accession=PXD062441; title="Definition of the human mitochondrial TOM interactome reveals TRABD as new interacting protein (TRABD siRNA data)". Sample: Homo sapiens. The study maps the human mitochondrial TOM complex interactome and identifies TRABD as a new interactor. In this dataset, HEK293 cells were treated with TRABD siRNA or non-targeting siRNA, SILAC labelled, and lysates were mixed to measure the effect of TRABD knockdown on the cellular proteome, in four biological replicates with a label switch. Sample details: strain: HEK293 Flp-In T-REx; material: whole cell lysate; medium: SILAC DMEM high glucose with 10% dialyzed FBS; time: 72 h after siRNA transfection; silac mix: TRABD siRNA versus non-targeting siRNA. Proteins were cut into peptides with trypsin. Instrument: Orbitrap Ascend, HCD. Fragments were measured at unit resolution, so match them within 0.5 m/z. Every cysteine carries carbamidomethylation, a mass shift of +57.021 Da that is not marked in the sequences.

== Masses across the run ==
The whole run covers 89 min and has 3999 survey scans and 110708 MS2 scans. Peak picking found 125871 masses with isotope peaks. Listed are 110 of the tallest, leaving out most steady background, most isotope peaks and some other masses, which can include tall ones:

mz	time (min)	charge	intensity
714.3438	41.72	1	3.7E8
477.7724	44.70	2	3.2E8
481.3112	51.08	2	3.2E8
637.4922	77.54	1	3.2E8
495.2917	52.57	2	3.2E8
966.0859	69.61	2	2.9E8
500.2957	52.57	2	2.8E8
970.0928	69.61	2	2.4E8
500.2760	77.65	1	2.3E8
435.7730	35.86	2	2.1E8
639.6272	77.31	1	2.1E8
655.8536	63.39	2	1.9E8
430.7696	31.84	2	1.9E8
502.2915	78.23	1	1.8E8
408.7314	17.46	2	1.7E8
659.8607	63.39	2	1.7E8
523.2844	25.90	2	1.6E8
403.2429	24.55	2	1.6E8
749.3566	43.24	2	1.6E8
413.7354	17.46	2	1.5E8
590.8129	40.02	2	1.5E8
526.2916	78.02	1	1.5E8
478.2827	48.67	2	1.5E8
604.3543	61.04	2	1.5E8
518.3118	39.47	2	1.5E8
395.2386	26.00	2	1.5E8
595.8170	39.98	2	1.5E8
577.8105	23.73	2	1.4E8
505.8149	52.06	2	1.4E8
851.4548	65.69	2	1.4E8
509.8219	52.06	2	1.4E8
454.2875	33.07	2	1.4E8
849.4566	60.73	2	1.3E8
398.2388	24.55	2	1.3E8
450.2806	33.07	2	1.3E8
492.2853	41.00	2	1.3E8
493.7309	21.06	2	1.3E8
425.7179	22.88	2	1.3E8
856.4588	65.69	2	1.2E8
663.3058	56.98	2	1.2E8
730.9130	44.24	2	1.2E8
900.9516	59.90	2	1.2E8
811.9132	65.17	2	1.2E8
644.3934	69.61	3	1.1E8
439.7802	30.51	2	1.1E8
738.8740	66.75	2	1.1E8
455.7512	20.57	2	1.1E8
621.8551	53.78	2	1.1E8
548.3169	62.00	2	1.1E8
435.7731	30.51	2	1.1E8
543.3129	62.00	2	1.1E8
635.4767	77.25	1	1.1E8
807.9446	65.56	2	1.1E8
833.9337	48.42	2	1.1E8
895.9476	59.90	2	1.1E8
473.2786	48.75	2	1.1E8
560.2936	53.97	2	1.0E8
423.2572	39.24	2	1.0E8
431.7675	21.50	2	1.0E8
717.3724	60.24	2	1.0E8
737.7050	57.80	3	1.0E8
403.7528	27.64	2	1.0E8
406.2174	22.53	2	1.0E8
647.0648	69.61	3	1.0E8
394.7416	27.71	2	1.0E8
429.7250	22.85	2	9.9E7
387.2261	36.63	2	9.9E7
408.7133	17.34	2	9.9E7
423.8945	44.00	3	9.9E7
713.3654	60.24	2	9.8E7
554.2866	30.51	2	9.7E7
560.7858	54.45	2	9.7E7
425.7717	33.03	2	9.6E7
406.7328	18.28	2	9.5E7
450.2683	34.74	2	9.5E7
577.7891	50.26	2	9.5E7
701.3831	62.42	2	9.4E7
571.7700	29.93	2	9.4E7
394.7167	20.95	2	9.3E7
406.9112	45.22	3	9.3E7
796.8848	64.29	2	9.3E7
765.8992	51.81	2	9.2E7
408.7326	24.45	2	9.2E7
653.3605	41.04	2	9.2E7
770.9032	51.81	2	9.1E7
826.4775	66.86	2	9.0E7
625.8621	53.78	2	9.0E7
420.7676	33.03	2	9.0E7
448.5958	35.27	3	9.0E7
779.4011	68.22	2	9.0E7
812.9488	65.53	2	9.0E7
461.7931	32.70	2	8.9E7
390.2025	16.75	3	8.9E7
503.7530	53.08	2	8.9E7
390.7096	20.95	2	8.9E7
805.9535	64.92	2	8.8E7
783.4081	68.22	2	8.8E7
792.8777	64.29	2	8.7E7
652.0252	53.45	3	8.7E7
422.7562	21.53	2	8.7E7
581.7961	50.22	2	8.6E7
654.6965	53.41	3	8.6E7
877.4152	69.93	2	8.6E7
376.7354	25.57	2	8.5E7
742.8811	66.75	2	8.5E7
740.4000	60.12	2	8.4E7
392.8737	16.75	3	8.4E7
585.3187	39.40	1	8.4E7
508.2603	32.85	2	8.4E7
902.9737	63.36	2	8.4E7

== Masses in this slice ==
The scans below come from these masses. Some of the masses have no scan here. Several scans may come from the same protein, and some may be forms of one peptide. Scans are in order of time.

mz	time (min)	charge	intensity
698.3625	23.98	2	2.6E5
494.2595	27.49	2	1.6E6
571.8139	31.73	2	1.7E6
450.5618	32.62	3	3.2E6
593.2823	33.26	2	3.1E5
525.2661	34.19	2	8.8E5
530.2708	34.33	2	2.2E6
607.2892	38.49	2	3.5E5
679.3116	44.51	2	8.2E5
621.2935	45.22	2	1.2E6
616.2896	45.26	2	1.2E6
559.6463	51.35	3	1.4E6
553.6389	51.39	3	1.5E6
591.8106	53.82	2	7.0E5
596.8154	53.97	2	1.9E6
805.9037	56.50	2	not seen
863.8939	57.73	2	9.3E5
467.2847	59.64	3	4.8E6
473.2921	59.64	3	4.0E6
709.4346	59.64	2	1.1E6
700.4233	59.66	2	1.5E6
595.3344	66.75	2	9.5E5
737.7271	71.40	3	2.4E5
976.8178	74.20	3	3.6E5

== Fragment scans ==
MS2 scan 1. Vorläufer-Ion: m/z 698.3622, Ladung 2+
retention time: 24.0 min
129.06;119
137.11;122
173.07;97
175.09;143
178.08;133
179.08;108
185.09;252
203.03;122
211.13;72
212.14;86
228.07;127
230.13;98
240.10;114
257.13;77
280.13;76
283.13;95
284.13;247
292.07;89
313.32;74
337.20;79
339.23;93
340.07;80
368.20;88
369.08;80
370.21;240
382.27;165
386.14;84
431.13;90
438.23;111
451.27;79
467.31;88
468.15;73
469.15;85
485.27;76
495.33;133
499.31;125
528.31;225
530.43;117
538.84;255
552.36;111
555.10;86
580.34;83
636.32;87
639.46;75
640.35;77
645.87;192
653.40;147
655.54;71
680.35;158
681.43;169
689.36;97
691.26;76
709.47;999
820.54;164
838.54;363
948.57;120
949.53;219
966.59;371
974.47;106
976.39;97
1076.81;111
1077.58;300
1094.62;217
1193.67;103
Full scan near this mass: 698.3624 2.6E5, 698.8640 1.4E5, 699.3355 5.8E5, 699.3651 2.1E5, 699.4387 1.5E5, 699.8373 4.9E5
Labelled peaks:
283.13,y3
370.21,y4
499.31,y5
709.47,y7
838.54,y8
966.59,y9
1094.62,y10
1193.67,y11
203.03,b2
137.11,y1-H2O
820.54,y8-H2O
948.57,y9-H2O
949.53,y9-NH3
1077.58,y10-NH3
185.09,b2-H2O
284.13,b3-H2O
175.09,a2
530.43,a5
689.36,precursor-H2O++
Top candidate: TTVQQEPLESGAK[Label:13C(6)15N(2)]
Certainty: secure, 99%
Protein: YLP motif-containing protein 1 (YLPM1, P49750)

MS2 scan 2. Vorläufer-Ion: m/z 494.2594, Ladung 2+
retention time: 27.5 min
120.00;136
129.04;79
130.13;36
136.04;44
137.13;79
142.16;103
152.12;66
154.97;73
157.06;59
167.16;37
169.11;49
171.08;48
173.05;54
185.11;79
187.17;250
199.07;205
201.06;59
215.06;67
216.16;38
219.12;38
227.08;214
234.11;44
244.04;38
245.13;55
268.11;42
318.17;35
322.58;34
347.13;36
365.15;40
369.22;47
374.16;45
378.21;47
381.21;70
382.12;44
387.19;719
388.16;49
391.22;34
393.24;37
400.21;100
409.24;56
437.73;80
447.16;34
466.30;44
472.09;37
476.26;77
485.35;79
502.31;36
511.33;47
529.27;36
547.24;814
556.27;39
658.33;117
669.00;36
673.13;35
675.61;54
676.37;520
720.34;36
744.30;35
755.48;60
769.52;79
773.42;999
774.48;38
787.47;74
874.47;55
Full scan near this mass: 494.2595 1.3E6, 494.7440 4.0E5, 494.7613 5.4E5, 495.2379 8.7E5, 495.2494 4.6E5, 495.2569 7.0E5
Labelled peaks:
185.11,y1
400.21,y3
547.24,y4
676.37,y5
773.42,y6
387.19,y6++
874.47,y7
437.73,y7++
215.06,b2
167.16,y1-H2O
529.27,y4-H2O
658.33,y5-H2O
187.17,a2
120.00,Imm-F
774.48,y6 13C
Top candidate: LTPEFSQR[Label:13C(6)15N(4)]
Certainty: secure, 99%
Protein: Glutathione S-transferase LANCL1 (LANCL1, O43813)

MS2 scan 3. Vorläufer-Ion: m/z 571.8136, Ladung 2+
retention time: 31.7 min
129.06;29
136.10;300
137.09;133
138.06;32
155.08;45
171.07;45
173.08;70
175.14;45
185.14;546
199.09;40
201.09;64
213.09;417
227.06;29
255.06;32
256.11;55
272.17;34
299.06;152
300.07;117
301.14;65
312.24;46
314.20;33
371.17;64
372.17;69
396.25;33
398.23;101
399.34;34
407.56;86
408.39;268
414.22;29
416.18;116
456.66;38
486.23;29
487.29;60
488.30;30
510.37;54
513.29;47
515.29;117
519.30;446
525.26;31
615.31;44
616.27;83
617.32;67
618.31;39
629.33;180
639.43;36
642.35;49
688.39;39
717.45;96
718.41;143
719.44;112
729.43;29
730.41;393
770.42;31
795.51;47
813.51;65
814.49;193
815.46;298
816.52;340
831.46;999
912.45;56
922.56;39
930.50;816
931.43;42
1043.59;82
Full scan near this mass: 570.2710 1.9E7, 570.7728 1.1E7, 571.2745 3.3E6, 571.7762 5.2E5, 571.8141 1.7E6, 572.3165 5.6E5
Labelled peaks:
185.14,y1
256.11,y2
416.18,y3
515.29,y4
629.33,y5
730.41,y6
831.46,y7
930.50,y8
1043.59,y9
213.09,b2
312.24,b3
398.23,y3-H2O
813.51,y7-H2O
814.49,y7-NH3
912.45,y8-H2O
399.34,y3-H2O 13C
931.43,y8 13C
Top candidate: VLVTTNVCAR[Label:13C(6)15N(4)]
Certainty: secure, 99%
Protein: ATP-dependent RNA helicase DDX19A (DDX19A, Q9NUU7) (or a close relative)

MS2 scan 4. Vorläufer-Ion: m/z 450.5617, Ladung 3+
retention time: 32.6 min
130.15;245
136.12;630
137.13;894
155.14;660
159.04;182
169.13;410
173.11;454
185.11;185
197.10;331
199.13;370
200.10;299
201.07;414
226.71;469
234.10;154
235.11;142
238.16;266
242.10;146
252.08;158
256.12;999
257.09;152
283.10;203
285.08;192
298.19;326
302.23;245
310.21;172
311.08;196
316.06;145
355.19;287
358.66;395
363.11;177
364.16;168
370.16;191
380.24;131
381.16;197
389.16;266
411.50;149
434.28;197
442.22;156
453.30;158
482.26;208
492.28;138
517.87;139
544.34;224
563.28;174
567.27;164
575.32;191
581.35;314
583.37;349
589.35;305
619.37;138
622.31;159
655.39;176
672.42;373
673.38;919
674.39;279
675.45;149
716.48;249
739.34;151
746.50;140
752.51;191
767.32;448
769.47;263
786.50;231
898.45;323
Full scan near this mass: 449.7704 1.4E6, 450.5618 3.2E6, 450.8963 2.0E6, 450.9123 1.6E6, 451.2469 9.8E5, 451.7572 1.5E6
Labelled peaks:
155.14,y1
256.12,y2
355.19,y3
583.37,y5
769.47,y6
898.45,y7
517.87,y8++
575.32,y9++
201.07,b2
316.06,b3
581.35,b5
767.32,b6
137.13,y1-H2O
238.16,y2-H2O
563.28,b5-H2O
589.35,b10-H2O++
173.11,a2
226.71,b4++ or y4++
434.28,y4-H2O or b4-H2O
159.04,Imm-W
Top candidate: AEDK[Label:13C(6)15N(2)]EWMPVTK[Label:13C(6)15N(2)]
Certainty: secure, 99%
Protein: Small ribosomal subunit protein uS5 (RPS2, P15880)

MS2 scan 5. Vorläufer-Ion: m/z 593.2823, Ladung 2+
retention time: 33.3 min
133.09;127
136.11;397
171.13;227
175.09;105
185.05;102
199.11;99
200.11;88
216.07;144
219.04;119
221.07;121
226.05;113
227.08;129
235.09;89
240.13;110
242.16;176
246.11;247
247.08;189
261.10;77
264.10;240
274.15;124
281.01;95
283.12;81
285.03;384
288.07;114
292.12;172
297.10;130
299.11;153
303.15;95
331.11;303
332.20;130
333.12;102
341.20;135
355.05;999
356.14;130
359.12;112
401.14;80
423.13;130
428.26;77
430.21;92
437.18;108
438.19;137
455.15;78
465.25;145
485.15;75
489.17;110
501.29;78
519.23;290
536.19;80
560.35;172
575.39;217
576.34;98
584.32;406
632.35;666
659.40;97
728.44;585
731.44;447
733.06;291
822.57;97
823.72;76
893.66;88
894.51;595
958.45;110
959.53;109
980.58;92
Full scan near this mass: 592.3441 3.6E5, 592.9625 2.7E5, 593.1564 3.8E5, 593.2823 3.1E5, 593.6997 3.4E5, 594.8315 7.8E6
Labelled peaks:
185.05,y1
359.12,y3
519.23,y4
632.35,y5
731.44,y6
894.51,y7
292.12,b2
455.15,b3
341.20,y3-H2O
501.29,y4-H2O
274.15,b2-H2O
437.18,b3-H2O
438.19,b3-NH3
536.19,b4-H2O
264.10,a2
584.32,precursor-H2O++
136.11,Imm-Y
Top candidate: QYYVLCSSR[Label:13C(6)15N(4)]
Certainty: secure, 99%
Protein: ATP-dependent RNA helicase DDX19A (DDX19A, Q9NUU7) (or a close relative)

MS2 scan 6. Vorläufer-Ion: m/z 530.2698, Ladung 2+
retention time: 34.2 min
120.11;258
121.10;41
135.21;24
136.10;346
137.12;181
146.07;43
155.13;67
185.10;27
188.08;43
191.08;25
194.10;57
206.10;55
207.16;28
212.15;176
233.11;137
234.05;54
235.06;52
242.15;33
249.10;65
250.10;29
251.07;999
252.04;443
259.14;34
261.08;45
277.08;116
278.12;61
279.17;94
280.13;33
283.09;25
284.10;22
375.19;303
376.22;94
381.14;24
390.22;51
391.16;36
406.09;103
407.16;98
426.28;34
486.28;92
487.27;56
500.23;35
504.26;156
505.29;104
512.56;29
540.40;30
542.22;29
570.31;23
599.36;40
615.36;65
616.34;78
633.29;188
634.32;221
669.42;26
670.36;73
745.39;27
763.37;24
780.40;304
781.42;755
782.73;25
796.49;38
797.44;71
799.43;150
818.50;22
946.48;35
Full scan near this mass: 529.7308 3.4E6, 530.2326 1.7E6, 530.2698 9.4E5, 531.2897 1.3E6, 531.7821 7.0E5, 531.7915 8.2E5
Labelled peaks:
185.10,y1
242.15,y2
500.23,y4
251.07,y4++
599.36,y5
670.36,y6
799.43,y7
946.48,y8
261.08,b2
390.22,b3
818.50,b7
542.22,b5-H2O
233.11,a2
120.11,Imm-F
Top candidate: LFEAVEEGR[Label:13C(6)15N(4)]
Certainty: secure, 99%
Protein: U4/U6 small nuclear ribonucleoprotein Prp3 (PRPF3, O43395)

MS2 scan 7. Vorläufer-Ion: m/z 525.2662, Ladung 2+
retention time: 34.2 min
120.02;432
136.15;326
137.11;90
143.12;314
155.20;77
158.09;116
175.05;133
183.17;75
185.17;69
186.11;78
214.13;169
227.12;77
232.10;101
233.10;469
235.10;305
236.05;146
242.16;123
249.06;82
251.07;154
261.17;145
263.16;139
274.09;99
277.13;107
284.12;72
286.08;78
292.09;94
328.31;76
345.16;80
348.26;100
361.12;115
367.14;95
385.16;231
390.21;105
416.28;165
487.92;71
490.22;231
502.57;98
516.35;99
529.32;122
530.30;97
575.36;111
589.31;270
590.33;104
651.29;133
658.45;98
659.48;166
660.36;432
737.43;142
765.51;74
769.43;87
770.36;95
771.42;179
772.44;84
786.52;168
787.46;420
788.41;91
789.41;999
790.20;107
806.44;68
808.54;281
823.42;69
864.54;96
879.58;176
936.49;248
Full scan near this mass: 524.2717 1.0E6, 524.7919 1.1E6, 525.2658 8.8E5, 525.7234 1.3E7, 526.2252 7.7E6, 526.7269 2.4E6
Compared with scan 6, the neutral mass is about 10.01 Da lighter. Shared peaks include scan 6's b2 and b3. Moved by the same mass: scan 6's y1 to 175.05, y2 to 232.10, y4 to 490.22, y5 to 589.31, y6 to 660.36.
Labelled peaks:
175.05,y1
232.10,y2
361.12,y3
490.22,y4
589.31,y5
660.36,y6
789.41,y7
936.49,y8
261.17,b2
390.21,b3
158.09,y1-NH3
214.13,y2-H2O
286.08,y5-H2O++
771.42,y7-H2O
233.10,a2
516.35,precursor-H2O++
120.02,Imm-F
590.33,y5 13C
772.44,y7-H2O 13C
Top candidate: LFEAVEEGR
Certainty: secure, 99%
Protein: U4/U6 small nuclear ribonucleoprotein Prp3 (PRPF3, O43395)

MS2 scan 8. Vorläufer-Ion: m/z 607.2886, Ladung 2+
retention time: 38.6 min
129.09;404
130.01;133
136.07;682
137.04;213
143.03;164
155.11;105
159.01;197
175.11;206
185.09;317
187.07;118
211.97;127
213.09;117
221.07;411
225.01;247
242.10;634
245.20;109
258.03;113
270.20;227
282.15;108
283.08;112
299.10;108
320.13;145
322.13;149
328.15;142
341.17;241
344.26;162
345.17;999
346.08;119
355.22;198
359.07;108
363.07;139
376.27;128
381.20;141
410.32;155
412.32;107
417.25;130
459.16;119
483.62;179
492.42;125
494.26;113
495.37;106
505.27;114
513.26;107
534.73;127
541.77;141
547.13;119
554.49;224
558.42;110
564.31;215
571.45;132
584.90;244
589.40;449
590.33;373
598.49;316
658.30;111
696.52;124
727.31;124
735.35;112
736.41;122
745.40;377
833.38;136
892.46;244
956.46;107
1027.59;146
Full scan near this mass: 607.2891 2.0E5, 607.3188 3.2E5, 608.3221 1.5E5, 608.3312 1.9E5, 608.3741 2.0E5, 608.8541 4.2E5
Labelled peaks:
185.09,y1
242.10,y2
355.22,y3
658.30,y6
745.40,y7
892.46,y8
159.01,b2
322.13,b3
598.49,precursor-H2O++
136.07,Imm-Y
Top candidate: TGYFSSTDLGR[Label:13C(6)15N(4)]
Certainty: secure, 99%
Protein: Activating signal cointegrator 1 complex subunit 3 (ASCC3, Q8N3C0)

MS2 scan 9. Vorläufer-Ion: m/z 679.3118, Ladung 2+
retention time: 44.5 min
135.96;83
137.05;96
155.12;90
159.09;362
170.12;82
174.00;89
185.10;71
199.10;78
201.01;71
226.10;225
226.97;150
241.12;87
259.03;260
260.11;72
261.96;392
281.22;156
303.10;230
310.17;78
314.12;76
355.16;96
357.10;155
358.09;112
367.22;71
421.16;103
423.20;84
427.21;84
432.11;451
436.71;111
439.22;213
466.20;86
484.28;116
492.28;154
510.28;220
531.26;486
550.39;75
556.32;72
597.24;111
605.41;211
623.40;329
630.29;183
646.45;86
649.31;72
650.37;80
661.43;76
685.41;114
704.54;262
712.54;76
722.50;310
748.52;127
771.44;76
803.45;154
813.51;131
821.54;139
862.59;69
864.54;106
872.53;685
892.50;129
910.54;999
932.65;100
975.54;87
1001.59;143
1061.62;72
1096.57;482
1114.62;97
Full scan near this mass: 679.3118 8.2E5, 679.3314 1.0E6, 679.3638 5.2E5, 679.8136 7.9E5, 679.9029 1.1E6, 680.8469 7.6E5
Labelled peaks:
155.12,y1
226.10,y2
355.16,y3
484.28,y4
597.24,y5
712.54,y6
813.51,y7
910.54,y8
1096.57,y9
261.96,b2
646.45,b5
137.05,y1-H2O
466.20,y4-H2O
892.50,y8-H2O
1114.62,b9-H2O
159.09,Imm-W
Top candidate: TCWPTDLEEAK[Label:13C(6)15N(2)]
Certainty: secure, 99%
Protein: Exportin-5 (XPO5, Q9HAV4)

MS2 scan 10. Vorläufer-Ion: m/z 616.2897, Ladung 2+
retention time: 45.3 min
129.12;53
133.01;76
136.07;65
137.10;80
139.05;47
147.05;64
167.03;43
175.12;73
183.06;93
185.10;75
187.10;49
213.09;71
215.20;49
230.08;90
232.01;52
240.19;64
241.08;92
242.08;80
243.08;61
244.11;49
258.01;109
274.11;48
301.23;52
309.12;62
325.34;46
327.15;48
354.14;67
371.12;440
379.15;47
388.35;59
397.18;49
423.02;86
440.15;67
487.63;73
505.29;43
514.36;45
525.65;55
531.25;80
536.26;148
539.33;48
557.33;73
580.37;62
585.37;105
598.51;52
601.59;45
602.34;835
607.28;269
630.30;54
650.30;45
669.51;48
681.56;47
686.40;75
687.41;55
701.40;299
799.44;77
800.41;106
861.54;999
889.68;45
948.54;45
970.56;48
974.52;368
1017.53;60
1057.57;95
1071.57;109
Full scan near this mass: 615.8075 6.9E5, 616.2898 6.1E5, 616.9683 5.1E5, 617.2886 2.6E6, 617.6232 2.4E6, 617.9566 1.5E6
Labelled peaks:
175.12,y1
505.29,y4
602.34,y5
701.40,y6
861.54,y7
974.52,y8
1071.57,y9
536.26,y9++
258.01,b2
371.12,b3
531.25,b4
630.30,b5
1057.57,b9
327.15,y3-H2O
585.37,y5-NH3
240.19,b2-H2O
241.08,b2-NH3
133.01,a1
230.08,a2
607.28,precursor-H2O++
Top candidate: CPICVPCGLR
Certainty: secure, 99%
Protein: Exportin-5 (XPO5, Q9HAV4)

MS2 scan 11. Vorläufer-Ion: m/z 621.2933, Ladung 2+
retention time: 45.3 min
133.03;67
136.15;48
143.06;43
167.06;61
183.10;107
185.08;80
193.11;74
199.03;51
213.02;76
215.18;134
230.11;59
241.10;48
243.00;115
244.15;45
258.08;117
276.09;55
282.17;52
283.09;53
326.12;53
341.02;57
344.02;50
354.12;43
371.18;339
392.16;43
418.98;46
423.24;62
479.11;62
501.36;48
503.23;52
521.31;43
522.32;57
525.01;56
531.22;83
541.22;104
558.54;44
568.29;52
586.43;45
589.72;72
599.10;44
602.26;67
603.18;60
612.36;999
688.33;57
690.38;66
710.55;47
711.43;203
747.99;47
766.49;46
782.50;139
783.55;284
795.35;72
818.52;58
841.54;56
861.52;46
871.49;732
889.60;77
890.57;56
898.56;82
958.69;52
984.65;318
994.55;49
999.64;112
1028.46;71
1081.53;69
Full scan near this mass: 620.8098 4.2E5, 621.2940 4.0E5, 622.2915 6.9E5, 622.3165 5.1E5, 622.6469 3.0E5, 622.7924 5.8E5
Against scan 10, the neutral mass is about 10.01 Da heavier. Recurring here: that scan's b2, b3 and b4. Shifted by that mass: that scan's y1 to 185.08, y6 to 711.43, y7 to 871.49, y8 to 984.65, y9 to 1081.53.
Labelled peaks:
185.08,y1
711.43,y6
871.49,y7
984.65,y8
1081.53,y9
541.22,y9++
258.08,b2
371.18,b3
531.22,b4
167.06,y1-H2O
133.03,a1
230.11,a2
503.23,a4
602.26,a5
Top candidate: CPICVPCGLR[Label:13C(6)15N(4)]
Certainty: secure, 99%
Protein: Exportin-5 (XPO5, Q9HAV4)

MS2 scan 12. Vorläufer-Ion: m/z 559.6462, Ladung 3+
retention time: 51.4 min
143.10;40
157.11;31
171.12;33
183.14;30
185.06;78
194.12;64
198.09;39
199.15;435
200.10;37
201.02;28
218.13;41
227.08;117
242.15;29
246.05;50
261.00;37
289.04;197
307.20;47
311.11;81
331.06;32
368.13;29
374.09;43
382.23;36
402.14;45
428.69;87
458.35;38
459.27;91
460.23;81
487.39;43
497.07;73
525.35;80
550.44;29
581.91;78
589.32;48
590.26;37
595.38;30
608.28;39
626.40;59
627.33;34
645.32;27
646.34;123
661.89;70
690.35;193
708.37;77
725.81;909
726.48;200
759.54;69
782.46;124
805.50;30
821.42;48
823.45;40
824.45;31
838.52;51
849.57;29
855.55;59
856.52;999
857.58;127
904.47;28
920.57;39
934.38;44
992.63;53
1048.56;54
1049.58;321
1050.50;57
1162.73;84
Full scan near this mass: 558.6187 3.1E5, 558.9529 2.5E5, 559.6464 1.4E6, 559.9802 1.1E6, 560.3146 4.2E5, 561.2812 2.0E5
Labelled peaks:
185.06,y1
589.32,y4
646.34,y5
759.54,y6
856.52,y7
428.69,y7++
992.63,y8
1049.58,y9
525.35,y9++
1162.73,y10
581.91,y10++
661.89,y11++
690.35,y12++
725.81,y13++
782.46,y14++
227.08,b2
821.42,b8
199.15,a2
857.58,y7 13C
1050.50,y9 13C
Top candidate: LIAGCIGK[Label:13C(6)15N(2)]PLGEQFR[Label:13C(6)15N(4)]
Certainty: secure, 99%
Protein: Exportin-5 (XPO5, Q9HAV4)

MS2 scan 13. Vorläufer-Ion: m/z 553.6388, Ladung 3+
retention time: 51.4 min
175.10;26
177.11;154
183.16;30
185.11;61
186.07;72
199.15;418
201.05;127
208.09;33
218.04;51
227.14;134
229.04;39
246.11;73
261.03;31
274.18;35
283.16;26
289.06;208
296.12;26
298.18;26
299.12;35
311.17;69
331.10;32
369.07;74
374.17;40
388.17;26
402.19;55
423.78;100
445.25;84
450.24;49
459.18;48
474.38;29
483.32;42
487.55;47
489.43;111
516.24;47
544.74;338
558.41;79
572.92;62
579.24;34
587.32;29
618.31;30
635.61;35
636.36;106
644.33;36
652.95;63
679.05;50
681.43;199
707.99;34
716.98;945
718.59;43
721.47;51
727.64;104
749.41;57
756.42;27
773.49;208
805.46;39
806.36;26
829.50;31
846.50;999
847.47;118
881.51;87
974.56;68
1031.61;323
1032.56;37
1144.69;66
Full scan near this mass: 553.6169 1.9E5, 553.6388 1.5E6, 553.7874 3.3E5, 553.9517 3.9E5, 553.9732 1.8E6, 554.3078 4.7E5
Compared with scan 12, this peptide measures about 18.02 Da lighter. The peaks in common include that scan's b2. Moved by the same mass, divided by the ion's charge: scan 12's y8 to 974.56, y9 to 1031.61, y10 to 1144.69, y10++ to 572.92, y11++ to 652.95.
Labelled peaks:
175.10,y1
450.24,y3
579.24,y4
636.36,y5
749.41,y6
846.50,y7
423.78,y7++
974.56,y8
1031.61,y9
1144.69,y10
572.92,y10++
652.95,y11++
681.43,y12++
716.98,y13++
773.49,y14++
227.14,b2
298.18,b3
618.31,y5-H2O
829.50,y7-NH3
199.15,a2
847.47,y7 13C
1032.56,y9 13C
Top candidate: LIAGCIGKPLGEQFR
Certainty: secure, 99%
Protein: Exportin-5 (XPO5, Q9HAV4)

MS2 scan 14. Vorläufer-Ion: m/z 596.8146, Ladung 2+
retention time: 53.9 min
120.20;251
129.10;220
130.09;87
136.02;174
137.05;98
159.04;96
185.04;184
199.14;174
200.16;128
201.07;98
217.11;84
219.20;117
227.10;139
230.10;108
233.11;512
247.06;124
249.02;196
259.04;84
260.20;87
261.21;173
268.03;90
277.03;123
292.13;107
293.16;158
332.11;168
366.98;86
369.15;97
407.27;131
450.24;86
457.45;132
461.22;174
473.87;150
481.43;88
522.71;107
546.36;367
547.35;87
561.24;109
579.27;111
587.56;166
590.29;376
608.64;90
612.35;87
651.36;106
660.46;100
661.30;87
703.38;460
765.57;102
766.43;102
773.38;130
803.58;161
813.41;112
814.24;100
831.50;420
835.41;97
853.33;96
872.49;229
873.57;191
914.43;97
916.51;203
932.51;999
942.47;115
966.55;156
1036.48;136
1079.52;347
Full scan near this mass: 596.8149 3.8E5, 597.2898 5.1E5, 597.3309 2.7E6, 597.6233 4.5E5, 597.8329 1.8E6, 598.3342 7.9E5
Labelled peaks:
185.04,y1
332.11,y2
461.22,y3
590.29,y4
703.38,y5
831.50,y6
932.51,y7
1079.52,y8
261.21,b2
813.41,y6-H2O
914.43,y7-H2O
233.11,a2
120.20,Imm-F
Top candidate: IFTQLEEFR[Label:13C(6)15N(4)]
Certainty: secure, 99%
Protein: RNA helicase aquarius (AQR, O60306)

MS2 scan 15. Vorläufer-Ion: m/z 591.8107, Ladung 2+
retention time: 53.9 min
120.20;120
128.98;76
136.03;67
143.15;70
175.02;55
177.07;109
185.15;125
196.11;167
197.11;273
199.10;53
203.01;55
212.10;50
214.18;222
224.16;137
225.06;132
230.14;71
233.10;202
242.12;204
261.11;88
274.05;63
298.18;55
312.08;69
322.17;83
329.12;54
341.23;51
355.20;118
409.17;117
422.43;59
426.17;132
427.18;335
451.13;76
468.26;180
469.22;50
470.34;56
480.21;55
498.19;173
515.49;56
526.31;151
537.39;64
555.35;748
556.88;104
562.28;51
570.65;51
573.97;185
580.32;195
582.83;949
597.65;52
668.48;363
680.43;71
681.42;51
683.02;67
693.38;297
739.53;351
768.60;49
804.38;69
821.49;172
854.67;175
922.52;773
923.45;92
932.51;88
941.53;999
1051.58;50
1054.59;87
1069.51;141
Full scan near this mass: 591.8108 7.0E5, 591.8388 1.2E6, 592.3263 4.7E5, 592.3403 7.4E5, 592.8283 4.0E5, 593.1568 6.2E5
Against scan 14, this peptide measures about 10.01 Da lighter. Shared peaks include that scan's b2. Shifted by that mass: that scan's y1 to 175.02, y2 to 322.17, y3 to 451.13, y4 to 580.32, y5 to 693.38.
Labelled peaks:
175.02,y1
322.17,y2
451.13,y3
580.32,y4
693.38,y5
821.49,y6
922.52,y7
1069.51,y8
261.11,b2
562.28,y4-H2O
804.38,y6-NH3
1051.58,y8-H2O
526.31,y8-H2O++
233.10,a2
582.83,precursor-H2O++
120.20,Imm-F
923.45,y7 13C
Top candidate: IFTQLEEFR
Certainty: secure, 99%
Protein: RNA helicase aquarius (AQR, O60306)

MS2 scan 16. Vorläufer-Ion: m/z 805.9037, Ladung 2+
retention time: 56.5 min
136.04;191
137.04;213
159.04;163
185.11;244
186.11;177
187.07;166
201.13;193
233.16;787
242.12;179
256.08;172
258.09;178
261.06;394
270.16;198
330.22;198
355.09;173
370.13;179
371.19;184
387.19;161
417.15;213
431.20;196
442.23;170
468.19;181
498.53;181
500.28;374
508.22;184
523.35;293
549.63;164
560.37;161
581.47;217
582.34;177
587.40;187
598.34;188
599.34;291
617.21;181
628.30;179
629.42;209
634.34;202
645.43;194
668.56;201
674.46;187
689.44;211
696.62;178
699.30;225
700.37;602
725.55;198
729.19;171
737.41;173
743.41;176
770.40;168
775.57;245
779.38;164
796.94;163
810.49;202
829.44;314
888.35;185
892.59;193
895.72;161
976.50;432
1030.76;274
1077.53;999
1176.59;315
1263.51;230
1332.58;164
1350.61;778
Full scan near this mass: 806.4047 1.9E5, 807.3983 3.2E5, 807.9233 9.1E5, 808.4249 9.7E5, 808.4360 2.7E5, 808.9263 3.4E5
Labelled peaks:
242.12,y2
371.19,y3
500.28,y4
599.34,y5
700.37,y6
829.44,y7
976.50,y8
1077.53,y9
1176.59,y10
1263.51,y11
1350.61,y12
261.06,b2
137.04,y1-H2O
330.22,b3-H2O
417.15,b4-H2O
233.16,a2
796.94,precursor-H2O++
Top candidate: LFSSVTFETVEESK[Label:13C(6)15N(2)]
Certainty: secure, 99%
Protein: Exportin-5 (XPO5, Q9HAV4)

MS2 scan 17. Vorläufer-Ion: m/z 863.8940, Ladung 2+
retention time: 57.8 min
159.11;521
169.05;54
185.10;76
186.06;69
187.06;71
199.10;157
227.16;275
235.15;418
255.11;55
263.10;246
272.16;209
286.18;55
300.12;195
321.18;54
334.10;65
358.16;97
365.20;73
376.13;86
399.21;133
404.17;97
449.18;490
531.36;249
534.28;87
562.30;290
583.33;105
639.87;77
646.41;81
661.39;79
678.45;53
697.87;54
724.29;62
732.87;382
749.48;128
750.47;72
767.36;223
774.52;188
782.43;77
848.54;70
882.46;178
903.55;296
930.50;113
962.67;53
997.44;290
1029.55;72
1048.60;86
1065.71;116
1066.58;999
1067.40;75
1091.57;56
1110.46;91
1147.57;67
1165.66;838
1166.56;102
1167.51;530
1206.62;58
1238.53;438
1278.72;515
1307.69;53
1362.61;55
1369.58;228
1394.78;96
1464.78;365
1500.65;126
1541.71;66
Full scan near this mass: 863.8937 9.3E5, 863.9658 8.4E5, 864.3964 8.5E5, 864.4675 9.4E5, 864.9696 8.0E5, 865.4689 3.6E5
Labelled peaks:
185.10,y1
767.36,y6
882.46,y7
997.44,y8
1110.46,y9
1167.51,y10
1238.53,y11
1369.58,y12
1500.65,y13
227.16,b2
358.16,b3
199.10,a2
Top candidate: LLMMAGIDDCYTSAR[Label:13C(6)15N(4)]
Certainty: secure, 98%
Protein: Small ribosomal subunit protein uS5 (RPS2, P15880)

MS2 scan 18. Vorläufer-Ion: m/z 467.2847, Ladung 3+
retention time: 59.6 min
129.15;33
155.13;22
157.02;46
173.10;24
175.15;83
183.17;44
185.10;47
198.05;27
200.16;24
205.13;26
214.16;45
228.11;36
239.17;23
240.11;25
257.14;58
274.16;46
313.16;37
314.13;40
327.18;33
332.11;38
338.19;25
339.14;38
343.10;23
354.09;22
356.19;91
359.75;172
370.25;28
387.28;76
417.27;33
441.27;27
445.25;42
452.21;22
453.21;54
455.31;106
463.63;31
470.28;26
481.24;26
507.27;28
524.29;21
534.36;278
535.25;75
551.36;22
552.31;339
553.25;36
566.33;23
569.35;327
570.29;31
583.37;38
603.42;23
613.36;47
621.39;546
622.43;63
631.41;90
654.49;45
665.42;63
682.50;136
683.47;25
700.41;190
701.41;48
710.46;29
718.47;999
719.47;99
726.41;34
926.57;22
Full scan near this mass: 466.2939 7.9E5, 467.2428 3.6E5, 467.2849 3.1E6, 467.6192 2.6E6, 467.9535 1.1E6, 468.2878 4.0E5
Labelled peaks:
175.15,y1
274.16,y2
387.28,y3
534.36,y4
621.39,y5
718.47,y6
359.75,y6++
356.19,b3
455.31,b4
569.35,b5
682.50,b6
507.27,b9++
613.36,b11++
370.25,y3-NH3
603.42,y5-H2O
700.41,y6-H2O
239.17,b2-H2O
240.11,b2-NH3
338.19,b3-H2O
551.36,b5-H2O
552.31,b5-NH3
535.25,y4 13C
553.25,b5-NH3 13C
570.29,b5 13C
622.43,y5 13C
683.47,b6 13C
719.47,y6 13C
Top candidate: KQVVNIPSFIVR
Certainty: secure, 99%
Protein: Small ribosomal subunit protein uS4 (RPS9, P46781)

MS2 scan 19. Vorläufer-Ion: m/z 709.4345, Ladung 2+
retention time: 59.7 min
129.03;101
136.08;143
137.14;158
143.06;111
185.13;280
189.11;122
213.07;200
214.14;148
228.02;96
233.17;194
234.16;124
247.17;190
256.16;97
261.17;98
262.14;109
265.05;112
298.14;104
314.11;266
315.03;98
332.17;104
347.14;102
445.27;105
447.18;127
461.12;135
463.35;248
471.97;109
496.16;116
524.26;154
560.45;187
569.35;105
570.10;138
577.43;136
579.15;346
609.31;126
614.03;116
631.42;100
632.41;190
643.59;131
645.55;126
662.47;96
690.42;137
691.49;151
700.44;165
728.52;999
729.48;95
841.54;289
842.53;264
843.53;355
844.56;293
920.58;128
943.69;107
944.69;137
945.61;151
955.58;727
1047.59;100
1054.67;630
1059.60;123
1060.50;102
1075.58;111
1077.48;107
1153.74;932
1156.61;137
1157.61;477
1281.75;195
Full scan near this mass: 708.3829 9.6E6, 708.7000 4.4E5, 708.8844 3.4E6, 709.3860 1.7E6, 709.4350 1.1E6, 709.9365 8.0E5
Labelled peaks:
185.13,y1
631.42,y5
728.52,y6
841.54,y7
955.58,y8
1054.67,y9
1153.74,y10
1281.75,y11
463.35,b4
577.43,b5
690.42,b6
247.17,b2-H2O
445.27,b4-H2O
560.45,b5-NH3
662.47,a6
700.44,precursor-H2O++
729.48,y6 13C
Top candidate: K[Label:13C(6)15N(2)]QVVNIPSFIVR[Label:13C(6)15N(4)]
Certainty: secure, 99%
Protein: Small ribosomal subunit protein uS4 (RPS9, P46781)

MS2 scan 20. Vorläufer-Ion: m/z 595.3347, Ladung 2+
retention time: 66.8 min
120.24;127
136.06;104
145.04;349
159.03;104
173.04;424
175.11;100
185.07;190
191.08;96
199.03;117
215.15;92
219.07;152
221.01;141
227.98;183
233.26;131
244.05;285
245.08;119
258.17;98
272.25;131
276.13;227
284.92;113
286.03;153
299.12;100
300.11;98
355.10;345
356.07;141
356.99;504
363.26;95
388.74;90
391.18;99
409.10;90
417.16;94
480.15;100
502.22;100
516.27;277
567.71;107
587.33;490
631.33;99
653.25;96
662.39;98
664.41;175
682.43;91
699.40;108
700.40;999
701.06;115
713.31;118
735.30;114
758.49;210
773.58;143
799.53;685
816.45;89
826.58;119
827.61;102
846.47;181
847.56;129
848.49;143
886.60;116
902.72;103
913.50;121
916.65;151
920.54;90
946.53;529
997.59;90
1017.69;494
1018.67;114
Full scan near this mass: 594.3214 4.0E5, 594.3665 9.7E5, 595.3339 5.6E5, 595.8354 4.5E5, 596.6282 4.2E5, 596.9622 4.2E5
Labelled peaks:
185.07,y1
272.25,y2
516.27,y4
587.33,y5
700.40,y6
799.53,y7
946.53,y8
1017.69,y9
173.04,b2
244.05,b3
391.18,b4
682.43,y6-H2O
145.04,a2
363.26,a4
1018.67,y9 13C
Top candidate: TAAFVLAMLSR[Label:13C(6)15N(4)]
Certainty: secure, 99%
Protein: ATP-dependent RNA helicase DDX19A (DDX19A, Q9NUU7) (or a close relative)

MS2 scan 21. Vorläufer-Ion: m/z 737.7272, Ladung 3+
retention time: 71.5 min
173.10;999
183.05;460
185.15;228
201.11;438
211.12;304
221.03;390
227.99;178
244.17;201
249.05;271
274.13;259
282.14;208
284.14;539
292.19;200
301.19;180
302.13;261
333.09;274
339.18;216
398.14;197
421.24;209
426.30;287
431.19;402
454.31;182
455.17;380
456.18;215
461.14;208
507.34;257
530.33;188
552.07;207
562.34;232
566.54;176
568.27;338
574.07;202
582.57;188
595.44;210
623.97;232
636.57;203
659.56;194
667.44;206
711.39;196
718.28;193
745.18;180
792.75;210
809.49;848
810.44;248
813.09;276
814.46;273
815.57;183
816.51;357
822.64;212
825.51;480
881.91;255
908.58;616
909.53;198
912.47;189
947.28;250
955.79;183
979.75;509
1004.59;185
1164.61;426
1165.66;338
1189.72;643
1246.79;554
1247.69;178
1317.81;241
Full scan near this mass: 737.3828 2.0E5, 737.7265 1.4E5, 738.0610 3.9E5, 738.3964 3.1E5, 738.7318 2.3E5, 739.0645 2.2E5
Labelled peaks:
292.19,y2
455.17,y3
568.27,y4
667.44,y5
809.49,y7
908.58,y8
979.75,y9
1189.72,y11
595.44,y11++
1246.79,y12
623.97,y12++
1317.81,y13
659.56,y13++
825.51,y16++
881.91,y17++
955.79,y18++
201.11,b2
302.13,b3
562.34,b5
822.64,b17++
284.14,b3-H2O
431.19,b4-H2O
173.10,a2
421.24,a4
274.13,a3 or y2-H2O
810.44,y7 13C
909.53,y8 13C
1247.69,y12 13C
Top candidate: SITFLCGDAGPLAVAAVLYHK[Label:13C(6)15N(2)]
Certainty: secure, 99%
Protein: Glutathione S-transferase LANCL1 (LANCL1, O43813)

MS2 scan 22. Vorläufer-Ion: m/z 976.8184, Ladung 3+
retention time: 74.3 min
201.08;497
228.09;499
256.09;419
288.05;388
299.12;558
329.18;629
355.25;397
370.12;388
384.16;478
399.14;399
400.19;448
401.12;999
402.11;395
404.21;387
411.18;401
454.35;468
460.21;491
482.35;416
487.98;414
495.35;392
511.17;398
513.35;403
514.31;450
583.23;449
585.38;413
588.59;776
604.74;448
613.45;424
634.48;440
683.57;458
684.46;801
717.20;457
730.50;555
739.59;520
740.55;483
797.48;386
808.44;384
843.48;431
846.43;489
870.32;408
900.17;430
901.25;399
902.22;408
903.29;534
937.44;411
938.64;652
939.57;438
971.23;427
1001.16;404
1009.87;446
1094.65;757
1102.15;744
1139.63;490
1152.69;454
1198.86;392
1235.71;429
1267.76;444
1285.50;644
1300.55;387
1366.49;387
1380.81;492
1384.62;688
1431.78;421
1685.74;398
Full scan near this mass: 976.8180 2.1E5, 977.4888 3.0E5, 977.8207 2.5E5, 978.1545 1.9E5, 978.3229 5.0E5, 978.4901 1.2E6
Labelled peaks:
730.50,y6
1285.50,y11
1384.62,y12
1685.74,y14
900.17,y15++
1009.87,y17++
1102.15,y19++
1152.69,y20++
256.09,b3
511.17,b6
411.18,y3-H2O
228.09,a3
843.48,y7 or y14++
Top candidate: VGVAALNTLAGYIDWVSMSHITAENCK[Label:13C(6)15N(2)]
Certainty: probable, 85%
Other candidates: another sequence or form, outside chance, 15%
Protein: Exportin-5 (XPO5, Q9HAV4)

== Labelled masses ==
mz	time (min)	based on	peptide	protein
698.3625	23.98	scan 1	TTVQQEPLESGAK[Label:13C(6)15N(2)]	YLPM1
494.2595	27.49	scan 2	LTPEFSQR[Label:13C(6)15N(4)]	LANCL1
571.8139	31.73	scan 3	VLVTTNVCAR[Label:13C(6)15N(4)]	DDX19A (or a close relative)
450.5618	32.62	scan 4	AEDK[Label:13C(6)15N(2)]EWMPVTK[Label:13C(6)15N(2)]	RPS2
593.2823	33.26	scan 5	QYYVLCSSR[Label:13C(6)15N(4)]	DDX19A (or a close relative)
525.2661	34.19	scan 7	LFEAVEEGR	PRPF3
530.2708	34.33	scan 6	LFEAVEEGR[Label:13C(6)15N(4)]	PRPF3
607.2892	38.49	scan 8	TGYFSSTDLGR[Label:13C(6)15N(4)]	ASCC3
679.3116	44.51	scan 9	TCWPTDLEEAK[Label:13C(6)15N(2)]	XPO5
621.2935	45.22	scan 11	CPICVPCGLR[Label:13C(6)15N(4)]	XPO5
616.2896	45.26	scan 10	CPICVPCGLR	XPO5
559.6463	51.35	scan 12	LIAGCIGK[Label:13C(6)15N(2)]PLGEQFR[Label:13C(6)15N(4)]	XPO5
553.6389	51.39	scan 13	LIAGCIGKPLGEQFR	XPO5
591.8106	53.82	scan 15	IFTQLEEFR	AQR
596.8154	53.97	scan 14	IFTQLEEFR[Label:13C(6)15N(4)]	AQR
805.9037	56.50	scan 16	LFSSVTFETVEESK[Label:13C(6)15N(2)]	XPO5
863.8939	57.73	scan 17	LLMMAGIDDCYTSAR[Label:13C(6)15N(4)]	RPS2
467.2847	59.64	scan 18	KQVVNIPSFIVR	RPS9
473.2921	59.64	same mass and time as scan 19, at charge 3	K[Label:13C(6)15N(2)]QVVNIPSFIVR[Label:13C(6)15N(4)]	RPS9
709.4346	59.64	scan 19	K[Label:13C(6)15N(2)]QVVNIPSFIVR[Label:13C(6)15N(4)]	RPS9
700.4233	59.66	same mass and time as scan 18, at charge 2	KQVVNIPSFIVR	RPS9
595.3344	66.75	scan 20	TAAFVLAMLSR[Label:13C(6)15N(4)]	DDX19A (or a close relative)
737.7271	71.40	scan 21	SITFLCGDAGPLAVAAVLYHK[Label:13C(6)15N(2)]	LANCL1
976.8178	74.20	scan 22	VGVAALNTLAGYIDWVSMSHITAENCK[Label:13C(6)15N(2)]	XPO5

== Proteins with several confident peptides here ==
- Scans 2 and 21: 2 peptides of Glutathione S-transferase LANCL1 (LANCL1, O43813). These scans cover residues 28-35 and 103-123 of its 399 residues.
- Scans 3, 5 and 20: 3 peptides of ATP-dependent RNA helicase DDX19A (DDX19A, Q9NUU7). These scans cover residues 144-154, 308-316 and 385-394 of its 478 residues. Each could also come from a close relative.
- Scans 4 and 17: 2 peptides of Small ribosomal subunit protein uS5 (RPS2, P15880). These scans cover residues 55-65 and 213-227 of its 293 residues.
- Scans 9, 10, 11, 12, 13, 16 and 22: 5 peptides of Exportin-5 (XPO5, Q9HAV4). These scans cover residues 44-53, 223-249, 577-590, 735-745 and 1153-1167 of its 1204 residues.